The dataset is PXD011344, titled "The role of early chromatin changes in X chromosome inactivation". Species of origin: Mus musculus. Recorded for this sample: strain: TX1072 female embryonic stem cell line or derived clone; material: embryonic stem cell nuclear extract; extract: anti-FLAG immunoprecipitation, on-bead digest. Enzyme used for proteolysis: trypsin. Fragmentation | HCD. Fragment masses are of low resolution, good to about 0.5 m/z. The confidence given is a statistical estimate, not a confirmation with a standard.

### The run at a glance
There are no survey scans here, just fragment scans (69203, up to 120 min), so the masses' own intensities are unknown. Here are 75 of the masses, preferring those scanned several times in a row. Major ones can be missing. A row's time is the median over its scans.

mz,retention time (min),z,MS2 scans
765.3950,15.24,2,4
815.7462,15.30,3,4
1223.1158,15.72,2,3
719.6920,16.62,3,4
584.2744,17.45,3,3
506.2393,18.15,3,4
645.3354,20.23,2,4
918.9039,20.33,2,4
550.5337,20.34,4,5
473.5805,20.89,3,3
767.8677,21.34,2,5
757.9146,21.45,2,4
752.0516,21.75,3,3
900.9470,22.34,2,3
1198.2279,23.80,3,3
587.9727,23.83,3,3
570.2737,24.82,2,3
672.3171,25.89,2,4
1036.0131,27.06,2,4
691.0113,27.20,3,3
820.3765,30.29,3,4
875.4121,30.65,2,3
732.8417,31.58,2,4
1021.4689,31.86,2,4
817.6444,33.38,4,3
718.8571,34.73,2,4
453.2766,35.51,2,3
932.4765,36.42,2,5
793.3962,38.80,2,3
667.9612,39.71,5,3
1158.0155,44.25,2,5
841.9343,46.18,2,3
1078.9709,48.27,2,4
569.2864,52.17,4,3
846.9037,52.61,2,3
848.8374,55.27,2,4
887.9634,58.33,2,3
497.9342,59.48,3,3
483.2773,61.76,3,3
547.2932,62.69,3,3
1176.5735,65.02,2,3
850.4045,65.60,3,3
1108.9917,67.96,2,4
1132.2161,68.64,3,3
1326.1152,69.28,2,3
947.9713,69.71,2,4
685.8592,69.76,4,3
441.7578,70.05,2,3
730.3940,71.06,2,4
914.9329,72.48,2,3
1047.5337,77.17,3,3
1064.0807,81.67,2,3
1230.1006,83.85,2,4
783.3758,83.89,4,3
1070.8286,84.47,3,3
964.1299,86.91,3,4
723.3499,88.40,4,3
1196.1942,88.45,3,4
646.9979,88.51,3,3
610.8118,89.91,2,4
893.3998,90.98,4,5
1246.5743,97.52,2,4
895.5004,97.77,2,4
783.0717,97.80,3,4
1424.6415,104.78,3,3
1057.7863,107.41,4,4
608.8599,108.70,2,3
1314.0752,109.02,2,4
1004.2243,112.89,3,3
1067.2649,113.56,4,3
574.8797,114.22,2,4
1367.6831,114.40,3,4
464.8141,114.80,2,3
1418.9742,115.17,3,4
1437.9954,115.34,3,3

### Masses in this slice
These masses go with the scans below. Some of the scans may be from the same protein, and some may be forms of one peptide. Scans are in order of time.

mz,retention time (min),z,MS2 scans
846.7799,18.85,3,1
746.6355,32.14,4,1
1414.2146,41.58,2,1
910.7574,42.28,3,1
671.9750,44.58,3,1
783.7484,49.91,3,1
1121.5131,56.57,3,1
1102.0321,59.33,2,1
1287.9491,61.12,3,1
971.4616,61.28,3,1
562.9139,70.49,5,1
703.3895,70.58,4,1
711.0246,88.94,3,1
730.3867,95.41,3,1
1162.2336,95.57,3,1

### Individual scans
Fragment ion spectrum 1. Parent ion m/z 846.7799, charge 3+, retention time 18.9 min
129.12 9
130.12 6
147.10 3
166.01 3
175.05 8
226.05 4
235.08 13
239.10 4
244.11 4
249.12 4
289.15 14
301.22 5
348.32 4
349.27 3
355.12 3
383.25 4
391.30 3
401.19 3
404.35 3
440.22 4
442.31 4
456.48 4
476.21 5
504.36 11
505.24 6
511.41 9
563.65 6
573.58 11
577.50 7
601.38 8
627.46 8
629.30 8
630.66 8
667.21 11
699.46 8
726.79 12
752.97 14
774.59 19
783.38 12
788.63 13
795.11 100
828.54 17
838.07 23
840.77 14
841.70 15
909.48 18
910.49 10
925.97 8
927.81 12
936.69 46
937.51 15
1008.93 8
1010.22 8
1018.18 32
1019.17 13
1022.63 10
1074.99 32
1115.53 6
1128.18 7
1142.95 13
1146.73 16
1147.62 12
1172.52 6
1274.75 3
Match: GVPHLYPEGVSKQPLHVSTEAHR, 0.90
Fragment ions:
ion	m/z
a2	129.12
y1	175.05
y3	383.25
b4	391.30
b5	504.36
b6	667.21
y14(2+) or y21(3+)	795.11
y17-18(2+)	927.81
y17(2+) or y8	936.69
y18(2+)	1018.18
y19(2+)	1074.99
y20(2+)	1142.95
y10	1146.73
y10+i	1147.62
y11	1274.75

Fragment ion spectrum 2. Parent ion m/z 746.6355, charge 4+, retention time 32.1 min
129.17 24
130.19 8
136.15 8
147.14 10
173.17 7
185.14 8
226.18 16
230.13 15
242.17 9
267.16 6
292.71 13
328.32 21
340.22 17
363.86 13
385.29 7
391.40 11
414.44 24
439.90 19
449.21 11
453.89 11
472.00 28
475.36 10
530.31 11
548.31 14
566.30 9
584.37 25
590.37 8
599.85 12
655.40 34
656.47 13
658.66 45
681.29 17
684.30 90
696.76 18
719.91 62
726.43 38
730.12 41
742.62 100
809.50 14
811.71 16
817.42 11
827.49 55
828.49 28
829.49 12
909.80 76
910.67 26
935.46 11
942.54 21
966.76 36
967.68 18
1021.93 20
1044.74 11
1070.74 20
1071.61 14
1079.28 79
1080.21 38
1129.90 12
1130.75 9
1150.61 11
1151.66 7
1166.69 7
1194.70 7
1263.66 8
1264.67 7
Match: REVAQAATPQNPVNQGKETFVQDSQLK, 0.99
Fragment ions:
ion	m/z
a1 or y1-18	129.17
y1	147.14
y2-18	242.17
b5(2+)	292.71
b6(2+)	328.32
b7(2+)	363.86
b3	385.29
b8(2+)	414.44
y4	475.36
b5-18	566.30
b5	584.37
y5	590.37
b6	655.40
b6+i	656.47
y19(3+)	719.91
b7	726.43
b14-18(2+)	730.12
b8-18	809.50
y14(2+)	811.71
y7	817.42
b8	827.49
b8+i	828.49
y16(2+)	909.80
y17(2+)	966.76
y19(2+)	1079.28
y20(2+)	1129.90
b11	1166.69
y10	1194.70
b12	1263.66

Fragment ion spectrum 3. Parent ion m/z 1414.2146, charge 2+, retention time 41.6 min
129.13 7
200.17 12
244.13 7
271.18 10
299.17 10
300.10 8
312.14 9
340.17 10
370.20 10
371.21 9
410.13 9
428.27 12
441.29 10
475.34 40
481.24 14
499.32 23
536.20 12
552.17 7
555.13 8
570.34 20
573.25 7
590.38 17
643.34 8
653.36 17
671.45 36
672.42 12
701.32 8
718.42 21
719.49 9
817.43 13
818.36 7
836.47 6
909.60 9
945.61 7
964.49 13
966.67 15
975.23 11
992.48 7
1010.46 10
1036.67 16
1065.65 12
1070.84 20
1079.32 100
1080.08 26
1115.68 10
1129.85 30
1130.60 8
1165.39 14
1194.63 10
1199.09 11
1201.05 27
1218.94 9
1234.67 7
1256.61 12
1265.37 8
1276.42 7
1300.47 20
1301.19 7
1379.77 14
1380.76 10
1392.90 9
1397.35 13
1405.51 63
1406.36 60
Relative to scan 2, the neutral mass is about 156.10 Da lighter. Recurring here: that scan's y4, y5, y7, y10, y16(2+), y17(2+), y19(2+) and y20(2+). Shifted by that mass: scan 2's b5 to 428.27 (b4 here), b6 to 499.32 (b5 here), b7 to 570.34 (b6 here), b8 to 671.45 (b7 here), b11 to 1010.46 (b10 here).
Match: EVAQAATPQNPVNQGKETFVQDSQLK, 0.99
Fragment ions:
ion	m/z
y1-18	129.13
y3-18	370.20
b4	428.27
y4	475.34
b5-18	481.24
b5	499.32
b6	570.34
y5-17	573.25
y5	590.38
a7	643.34
b7-18	653.36
b7	671.45
b7+i	672.42
y6-17	701.32
y6	718.42
y6+i	719.49
y7	817.43
y7+i	818.36
y16(2+)	909.60
y8	964.49
y17(2+)	966.67
b10-18	992.48
b10	1010.46
y9	1065.65
y19(2+)	1079.32
y20(2+)	1129.85
y21(2+)	1165.39
y10	1194.63
y24(2+)	1300.47
y12	1379.77
y12+i	1380.76
prec-18(2+)	1405.51

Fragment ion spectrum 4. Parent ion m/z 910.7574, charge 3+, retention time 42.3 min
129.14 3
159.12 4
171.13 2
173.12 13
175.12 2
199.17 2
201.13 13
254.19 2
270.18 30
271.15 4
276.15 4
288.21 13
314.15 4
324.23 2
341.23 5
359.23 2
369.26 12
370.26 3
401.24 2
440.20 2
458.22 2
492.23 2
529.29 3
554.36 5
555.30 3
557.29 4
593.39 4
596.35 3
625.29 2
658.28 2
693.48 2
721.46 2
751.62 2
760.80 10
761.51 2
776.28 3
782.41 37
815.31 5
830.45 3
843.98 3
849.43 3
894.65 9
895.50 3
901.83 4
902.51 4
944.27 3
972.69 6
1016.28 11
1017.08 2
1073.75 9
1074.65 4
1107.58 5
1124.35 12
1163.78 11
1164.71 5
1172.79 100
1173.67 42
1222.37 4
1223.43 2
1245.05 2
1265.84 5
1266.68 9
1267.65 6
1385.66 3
Match: SLSVPTDSGVTSVDYDEEQKTSETR, 0.99
Fragment ions:
ion	m/z
a2	173.12
y1	175.12
b2	201.13
b3-18	270.18
y2	276.15
b3	288.21
b4-18	369.26
b4-18+i	370.26
y4	492.23
y9(2+)	554.36
y5	593.39
y11(2+)	693.48
y6	721.46
y21(3+)	782.41
y14(2+)	843.98
y7	849.43
y15(2+)	894.65
y16(2+)	944.27
y17(2+)	972.69
y18(2+)	1016.28
y19(2+)	1073.75
y9	1107.58
y20(2+)	1124.35
b22(2+) or y21-18(2+)	1163.78
y21(2+)	1172.79
y23(2+)	1265.84
y11	1385.66

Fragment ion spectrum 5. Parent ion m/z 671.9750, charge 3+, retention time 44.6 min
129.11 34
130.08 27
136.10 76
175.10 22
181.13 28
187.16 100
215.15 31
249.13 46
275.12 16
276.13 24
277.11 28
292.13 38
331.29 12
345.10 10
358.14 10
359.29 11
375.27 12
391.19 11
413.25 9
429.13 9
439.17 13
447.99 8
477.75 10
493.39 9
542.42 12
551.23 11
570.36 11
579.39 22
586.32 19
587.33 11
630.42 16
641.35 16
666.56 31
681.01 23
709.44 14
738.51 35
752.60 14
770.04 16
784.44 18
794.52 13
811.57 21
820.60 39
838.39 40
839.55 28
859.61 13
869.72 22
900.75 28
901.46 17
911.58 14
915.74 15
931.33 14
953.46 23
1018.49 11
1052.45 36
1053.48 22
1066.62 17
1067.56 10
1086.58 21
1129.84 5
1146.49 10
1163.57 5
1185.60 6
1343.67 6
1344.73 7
Match: EFVYDTIQSHQYQCPR, 0.99
Fragment ions:
ion	m/z
imm. Y	136.10
y1	175.10
a2	249.13
b2	277.11
b3-18 or y3-17	358.14
y3	375.27
b9(2+)	542.42
y10(2+)	630.42
y11(2+)	681.01
y12(2+)	738.51
y6	794.52
b13(2+)	820.60
y14(2+)	869.72
b15-18(2+)	911.58
y7	931.33
y8	1018.49
y9	1146.49
y11-17	1343.67

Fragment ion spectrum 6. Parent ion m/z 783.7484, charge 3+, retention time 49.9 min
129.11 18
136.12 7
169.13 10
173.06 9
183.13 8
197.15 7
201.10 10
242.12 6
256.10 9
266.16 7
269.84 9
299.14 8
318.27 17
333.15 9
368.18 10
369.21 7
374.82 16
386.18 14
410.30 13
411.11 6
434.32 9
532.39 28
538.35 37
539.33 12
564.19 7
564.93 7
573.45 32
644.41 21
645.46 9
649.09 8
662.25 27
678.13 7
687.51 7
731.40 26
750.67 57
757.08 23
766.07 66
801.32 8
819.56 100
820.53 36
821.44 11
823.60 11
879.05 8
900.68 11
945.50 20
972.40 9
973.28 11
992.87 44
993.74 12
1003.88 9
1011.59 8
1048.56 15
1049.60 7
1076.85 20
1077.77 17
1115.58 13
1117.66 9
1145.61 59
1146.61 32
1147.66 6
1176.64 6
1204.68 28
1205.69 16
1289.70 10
Match: RVPGQPLAPGSGSPCTLSPLTGEK, 0.99
Fragment ions:
ion	m/z
a1 or y1-18	129.11
b2	256.10
b5(2+)	269.84
b6(2+)	318.27
y3	333.15
b7(2+)	374.82
b4	410.30
y4	434.32
b5	538.35
b5+i	539.33
y11(2+)	573.45
y6	644.41
y7	731.40
y16-18(2+)	757.08
y16(2+)	766.07
b8	819.56
b8+i	820.53
y9	945.50
y10	1048.56
y10+i	1049.60
b12	1117.66
y11	1145.61
y11+i	1146.61
a13	1176.64
b13	1204.68
b13+i	1205.69
y13	1289.70

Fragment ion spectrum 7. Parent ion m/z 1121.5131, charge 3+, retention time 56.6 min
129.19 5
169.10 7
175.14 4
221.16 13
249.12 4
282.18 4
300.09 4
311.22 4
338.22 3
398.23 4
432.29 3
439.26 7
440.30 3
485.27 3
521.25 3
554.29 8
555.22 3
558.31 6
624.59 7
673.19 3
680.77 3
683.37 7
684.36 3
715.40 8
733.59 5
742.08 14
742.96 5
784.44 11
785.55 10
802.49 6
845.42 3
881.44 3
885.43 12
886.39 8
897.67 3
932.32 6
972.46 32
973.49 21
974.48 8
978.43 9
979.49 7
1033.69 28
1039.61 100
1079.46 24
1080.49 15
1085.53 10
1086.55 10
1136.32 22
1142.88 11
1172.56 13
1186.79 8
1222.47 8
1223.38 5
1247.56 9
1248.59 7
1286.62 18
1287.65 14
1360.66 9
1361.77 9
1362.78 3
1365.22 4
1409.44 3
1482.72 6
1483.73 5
Match: KEAGGDFGSETPALSSSGDSPVNSLSTTEDTYR, 0.99
Fragment ions:
ion	m/z
y1	175.14
b3-18	311.22
y2	338.22
y3	439.26
y3+i	440.30
y4	554.29
y4+i	555.22
b6	558.31
b14(2+)	680.77
y5	683.37
y5+i	684.36
y13(2+)	742.08
y6	784.44
b17-18(2+)	802.49
y7	885.43
y7+i	886.39
b19(2+)	897.67
y8	972.46
y8+i	973.49
b10	978.43
b10+i	979.49
b11	1079.46
b11+i	1080.49
y9	1085.53
y22(2+)	1142.88
y10	1172.56
b13	1247.56
y11	1286.62
y11+i	1287.65
b14	1360.66
b14+i	1361.77
y13	1482.72
y13+i	1483.73

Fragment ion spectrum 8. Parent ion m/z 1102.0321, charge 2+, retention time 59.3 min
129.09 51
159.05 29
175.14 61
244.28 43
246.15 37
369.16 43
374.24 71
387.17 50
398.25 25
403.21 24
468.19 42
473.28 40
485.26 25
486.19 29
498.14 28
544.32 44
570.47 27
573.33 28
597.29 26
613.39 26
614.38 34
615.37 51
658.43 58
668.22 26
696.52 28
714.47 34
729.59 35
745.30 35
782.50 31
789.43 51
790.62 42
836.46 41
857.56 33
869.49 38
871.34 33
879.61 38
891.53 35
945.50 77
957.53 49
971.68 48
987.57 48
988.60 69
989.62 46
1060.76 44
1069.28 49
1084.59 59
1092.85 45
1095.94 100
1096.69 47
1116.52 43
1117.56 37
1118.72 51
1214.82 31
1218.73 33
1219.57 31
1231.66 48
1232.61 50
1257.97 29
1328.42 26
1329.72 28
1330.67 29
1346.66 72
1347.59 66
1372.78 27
Match: AVDTVELQDNGDGVMNAVQAR as its M+1 isotope, 0.95
Fragment ions:
ion	m/z
y1	175.14
y2	246.15
y3	374.24
b4	387.17
y4	473.28
b5	486.19
y5	544.32
b6-18	597.29
b6	615.37
y6	658.43
y7	789.43
y9	945.50
prec-18(2+)	1092.85
y11	1117.56
y12	1231.66
y13-17	1329.72
y13-17+i	1330.67
y13	1346.66
y13+i	1347.59

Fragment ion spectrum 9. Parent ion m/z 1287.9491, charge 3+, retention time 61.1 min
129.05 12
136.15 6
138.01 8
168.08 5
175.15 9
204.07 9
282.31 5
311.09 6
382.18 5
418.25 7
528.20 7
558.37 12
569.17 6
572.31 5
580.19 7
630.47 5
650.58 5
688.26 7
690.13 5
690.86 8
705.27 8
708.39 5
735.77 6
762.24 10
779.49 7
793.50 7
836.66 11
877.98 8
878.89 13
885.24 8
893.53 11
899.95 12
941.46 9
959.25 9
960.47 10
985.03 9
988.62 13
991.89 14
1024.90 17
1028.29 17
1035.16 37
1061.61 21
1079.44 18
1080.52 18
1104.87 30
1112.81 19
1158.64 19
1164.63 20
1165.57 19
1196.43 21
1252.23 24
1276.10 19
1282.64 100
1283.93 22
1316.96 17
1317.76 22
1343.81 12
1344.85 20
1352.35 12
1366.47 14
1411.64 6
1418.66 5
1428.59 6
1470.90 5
Match: KEAGGDFGSETPALSSSGDSPVN[Deamidated]SLSTTEDTYRVSLAK, 0.60; alternatively KEAGGDFGSETPALSSSGDSPVNSLSTTEDTYRVSLAK as its M+1 isotope, 0.20
The extra dalton could be deamidation or an isotope peak.
Fragment ions under the best match:
ion	m/z
y1-18	129.05
imm. Y	136.15
b3-18	311.09
y4	418.25
b6	558.37
b7-17	688.26
b7	705.27
y13(2+)	735.77
b8	762.24
y7	836.66
y16(2+)	893.53
b10-18	960.47
y19(2+)	1035.16
b11	1079.44
y22(2+) or y10-17	1164.63
b25(2+) or y36-18(3+)	1196.43
y11	1282.64
y26(2+)	1343.81
y13	1470.90

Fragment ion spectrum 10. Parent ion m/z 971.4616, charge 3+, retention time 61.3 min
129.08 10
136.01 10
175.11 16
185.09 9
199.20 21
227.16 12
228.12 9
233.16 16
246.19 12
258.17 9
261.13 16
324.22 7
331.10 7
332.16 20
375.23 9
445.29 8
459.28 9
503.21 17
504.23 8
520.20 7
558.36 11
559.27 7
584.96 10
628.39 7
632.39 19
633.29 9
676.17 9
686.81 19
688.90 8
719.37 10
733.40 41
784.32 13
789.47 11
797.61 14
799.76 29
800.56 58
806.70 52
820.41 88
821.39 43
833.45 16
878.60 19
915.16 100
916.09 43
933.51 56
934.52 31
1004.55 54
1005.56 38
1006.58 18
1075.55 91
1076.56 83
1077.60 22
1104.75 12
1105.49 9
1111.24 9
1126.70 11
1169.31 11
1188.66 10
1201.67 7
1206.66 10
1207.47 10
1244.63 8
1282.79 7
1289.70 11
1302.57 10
Match: ILPYASTSSEGSNSTDNIAALSTEQEAR, 0.99
Fragment ions:
ion	m/z
imm. Y	136.01
y1	175.11
a2	199.20
b2	227.16
y2	246.19
b3	324.22
y3	375.23
y4	503.21
b5	558.36
b6-17	628.39
y5	632.39
y5+i	633.29
b14-18(2+)	688.90
y6	733.40
y7	820.41
y7+i	821.39
b8	833.45
y8	933.51
y8+i	934.52
y9	1004.55
y9+i	1005.56
y10	1075.55
y11	1188.66
b13-18	1289.70
y12	1302.57

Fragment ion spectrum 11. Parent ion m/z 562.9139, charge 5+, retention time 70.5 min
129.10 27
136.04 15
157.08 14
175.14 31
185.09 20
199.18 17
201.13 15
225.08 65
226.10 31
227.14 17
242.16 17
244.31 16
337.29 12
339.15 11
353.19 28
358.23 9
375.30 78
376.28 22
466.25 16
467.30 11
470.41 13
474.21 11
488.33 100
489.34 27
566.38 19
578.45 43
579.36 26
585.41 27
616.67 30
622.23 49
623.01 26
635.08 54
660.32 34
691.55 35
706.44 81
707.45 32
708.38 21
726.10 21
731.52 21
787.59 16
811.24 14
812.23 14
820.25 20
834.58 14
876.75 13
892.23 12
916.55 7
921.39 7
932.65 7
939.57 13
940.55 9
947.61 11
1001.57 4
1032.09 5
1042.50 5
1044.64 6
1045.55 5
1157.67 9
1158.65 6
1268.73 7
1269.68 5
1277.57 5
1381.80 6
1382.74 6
Match: SHQLAAYRDLLIKEPQLQSMLSLR, 0.99
Fragment ions:
ion	m/z
imm. Y	136.04
y1-18	157.08
y1	175.14
b2	225.08
b3	353.19
y3-17	358.23
y3	375.30
y3+i	376.28
b4	466.25
y4-18	470.41
y8(2+)	474.21
y4	488.33
y4+i	489.34
b10(2+)	578.45
b16(3+)	622.23
b11(2+)	635.08
b12(2+)	691.55
y6	706.44
y6+i	707.45
b19(3+)	731.52
b14(2+) or y21(3+)	820.25
y7	834.58
b16(2+)	932.65
y8	947.61
b9	1042.50
b11	1268.73
b11+i	1269.68
b12	1381.80
b12+i	1382.74

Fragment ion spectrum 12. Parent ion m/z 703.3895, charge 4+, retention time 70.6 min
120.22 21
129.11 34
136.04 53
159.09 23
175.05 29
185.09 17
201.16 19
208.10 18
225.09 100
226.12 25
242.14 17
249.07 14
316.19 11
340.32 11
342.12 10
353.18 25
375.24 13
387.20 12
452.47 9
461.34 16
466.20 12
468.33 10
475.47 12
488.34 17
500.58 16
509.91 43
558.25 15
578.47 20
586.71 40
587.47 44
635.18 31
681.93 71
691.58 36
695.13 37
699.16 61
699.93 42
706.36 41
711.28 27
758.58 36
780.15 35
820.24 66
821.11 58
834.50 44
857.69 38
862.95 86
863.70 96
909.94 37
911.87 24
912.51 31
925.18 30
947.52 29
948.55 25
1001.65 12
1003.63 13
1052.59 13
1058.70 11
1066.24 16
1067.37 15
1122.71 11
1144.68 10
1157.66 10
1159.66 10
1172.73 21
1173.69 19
The same neutral mass as scan 11, at another charge and at about the same time. Shared peaks include that scan's b11(2+), b12(2+), y1, y3, y4, y6, y7 and y8.
Match: SHQLAAYRDLLIKEPQLQSMLSLR, 0.99
Fragment ions:
ion	m/z
imm. Y	136.04
y1	175.05
b2	225.09
b3	353.18
y3	375.24
b12(3+)	461.34
b4	466.20
y4	488.34
b10(2+)	578.47
b11(2+)	635.18
b12(2+)	691.58
prec-18(4+)	699.16
y6	706.36
b14(2+) or y21(3+)	820.24
y7	834.50
y22(3+)	862.95
y8	947.52
y10	1172.73
y10+i	1173.69

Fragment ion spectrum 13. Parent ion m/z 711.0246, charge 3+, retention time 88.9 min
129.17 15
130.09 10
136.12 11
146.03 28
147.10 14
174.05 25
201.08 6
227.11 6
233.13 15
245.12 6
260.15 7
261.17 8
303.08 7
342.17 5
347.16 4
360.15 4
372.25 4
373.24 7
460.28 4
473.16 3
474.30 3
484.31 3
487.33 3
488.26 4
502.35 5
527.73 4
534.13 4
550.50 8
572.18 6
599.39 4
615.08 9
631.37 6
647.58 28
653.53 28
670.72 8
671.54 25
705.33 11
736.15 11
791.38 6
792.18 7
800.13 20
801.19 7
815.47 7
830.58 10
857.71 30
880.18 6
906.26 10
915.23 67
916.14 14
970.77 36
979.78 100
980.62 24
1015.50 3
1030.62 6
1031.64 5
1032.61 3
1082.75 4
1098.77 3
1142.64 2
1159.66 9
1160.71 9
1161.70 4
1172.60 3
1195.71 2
Match: [Acetyl]-MEDDQELERKAIEELLK, 0.99
Fragment ions:
ion	m/z
y1-18	129.17
a1	146.03
b1	174.05
y2	260.15
b2	303.08
y3	373.24
y4-18	484.31
y4	502.35
y9(2+)	550.50
y10(2+)	615.08
y5	631.37
y16(3+)	653.53
y11(2+)	671.54
prec-18(3+)	705.33
y12(2+)	736.15
y13(2+)	800.13
y14(2+)	857.71
b14(2+)	880.18
y15-18(2+)	906.26
y15(2+)	915.23
y16-18(2+)	970.77
y16(2+)	979.78

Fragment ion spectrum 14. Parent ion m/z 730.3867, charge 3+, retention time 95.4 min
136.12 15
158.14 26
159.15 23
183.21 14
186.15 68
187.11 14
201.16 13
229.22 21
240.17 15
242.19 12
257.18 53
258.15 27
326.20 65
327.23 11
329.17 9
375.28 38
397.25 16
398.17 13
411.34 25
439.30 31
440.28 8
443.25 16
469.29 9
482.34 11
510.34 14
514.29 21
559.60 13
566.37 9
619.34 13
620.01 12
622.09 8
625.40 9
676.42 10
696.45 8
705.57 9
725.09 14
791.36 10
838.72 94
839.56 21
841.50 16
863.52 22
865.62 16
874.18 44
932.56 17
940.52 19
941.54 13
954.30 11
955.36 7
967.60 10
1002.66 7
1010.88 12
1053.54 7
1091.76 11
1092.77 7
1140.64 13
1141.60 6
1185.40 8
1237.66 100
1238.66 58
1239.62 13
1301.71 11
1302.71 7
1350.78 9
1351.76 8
Match: NAAWAPLDLPSIVSEHLPMK, 0.99
Fragment ions:
ion	m/z
a2	158.14
imm. W	159.15
b2	186.15
a3	229.22
b3-17	240.17
b3	257.18
y3	375.28
b4	443.25
b5	514.29
y11(2+)	619.34
y5	625.40
a7	696.45
y15(2+)	838.72
y7	841.50
y16(2+)	874.18
y8	940.52
y8+i	941.54
y18(2+)	1002.66
y9	1053.54
y10	1140.64
y10+i	1141.60
y11	1237.66
y11+i	1238.66
y12	1350.78
y12+i	1351.76

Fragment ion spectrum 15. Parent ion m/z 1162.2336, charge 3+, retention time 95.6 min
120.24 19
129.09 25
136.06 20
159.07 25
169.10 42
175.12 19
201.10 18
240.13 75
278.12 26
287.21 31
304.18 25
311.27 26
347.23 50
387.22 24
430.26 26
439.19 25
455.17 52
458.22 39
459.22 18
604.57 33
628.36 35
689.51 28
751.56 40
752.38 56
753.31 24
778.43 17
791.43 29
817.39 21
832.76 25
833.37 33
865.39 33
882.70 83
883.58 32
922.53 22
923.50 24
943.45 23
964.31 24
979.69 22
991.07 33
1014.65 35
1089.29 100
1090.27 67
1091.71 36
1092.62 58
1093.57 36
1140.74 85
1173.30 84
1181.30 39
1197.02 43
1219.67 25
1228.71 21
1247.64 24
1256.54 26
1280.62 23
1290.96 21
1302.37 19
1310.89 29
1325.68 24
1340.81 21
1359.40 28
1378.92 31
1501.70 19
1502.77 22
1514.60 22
Match: AFPAAPCCVDVNDRLQALVPSAECPITEENLAK, 0.70
Fragment ions:
ion	m/z
imm. F	120.24
y1-18	129.09
b2-18 or y2-17	201.10
b4	387.22
a5	430.26
b5	458.22
y14(2+)	751.56
b18(2+) or y26(3+)	943.45
y9	1014.65
y20(2+)	1091.71
y11-18	1228.71
y14	1501.70
y14+i	1502.77
y28(2+)	1514.60

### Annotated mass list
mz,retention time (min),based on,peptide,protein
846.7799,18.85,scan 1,GVPHLYPEGVSKQPLHVSTEAHR,Tanc1
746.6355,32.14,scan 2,REVAQAATPQNPVNQGKETFVQDSQLK,Gtse1
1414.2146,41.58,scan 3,EVAQAATPQNPVNQGKETFVQDSQLK,Gtse1
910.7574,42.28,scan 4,SLSVPTDSGVTSVDYDEEQKTSETR,Nhsl2
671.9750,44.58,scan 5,EFVYDTIQSHQYQCPR,Traf4
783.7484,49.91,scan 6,RVPGQPLAPGSGSPCTLSPLTGEK,Gtse1
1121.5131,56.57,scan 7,KEAGGDFGSETPALSSSGDSPVNSLSTTEDTYR,Tanc1
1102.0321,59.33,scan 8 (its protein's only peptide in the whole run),AVDTVELQDNGDGVMNAVQAR as its M+1 isotope,Togaram1 (rests on one peptide)
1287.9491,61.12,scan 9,KEAGGDFGSETPALSSSGDSPVN[Deamidated]SLSTTEDTYRVSLAK (uncertain),"Tanc1, if the peptide is right"
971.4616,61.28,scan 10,ILPYASTSSEGSNSTDNIAALSTEQEAR,Nhsl2
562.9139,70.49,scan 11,SHQLAAYRDLLIKEPQLQSMLSLR,Tanc1
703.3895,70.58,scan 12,SHQLAAYRDLLIKEPQLQSMLSLR,Tanc1
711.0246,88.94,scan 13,[Acetyl]-MEDDQELERKAIEELLK,Polr1d
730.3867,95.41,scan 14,NAAWAPLDLPSIVSEHLPMK,Mcm3ap
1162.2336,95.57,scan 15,AFPAAPCCVDVNDRLQALVPSAECPITEENLAK (uncertain),"Mcm3ap, if the peptide is right"

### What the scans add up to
- Scans 1, 7, 11 and 12: 3 peptides of Protein TANC1 (Tanc1, Q0VGY8). These scans cover residues 18-50, 529-552 and 1817-1839 of its 1856 residues. Scan 9 may belong here too.
- Scans 2, 3 and 6: 3 peptides of G2 and S phase-expressed protein 1 (Gtse1, Q8R080). These scans cover residues 56-79 and 100-126 of its 741 residues.
- Scans 4 and 10: 2 peptides of NHS-like protein 2 (Nhsl2, B1AXH1). These scans cover residues 497-549 of its 1219 residues.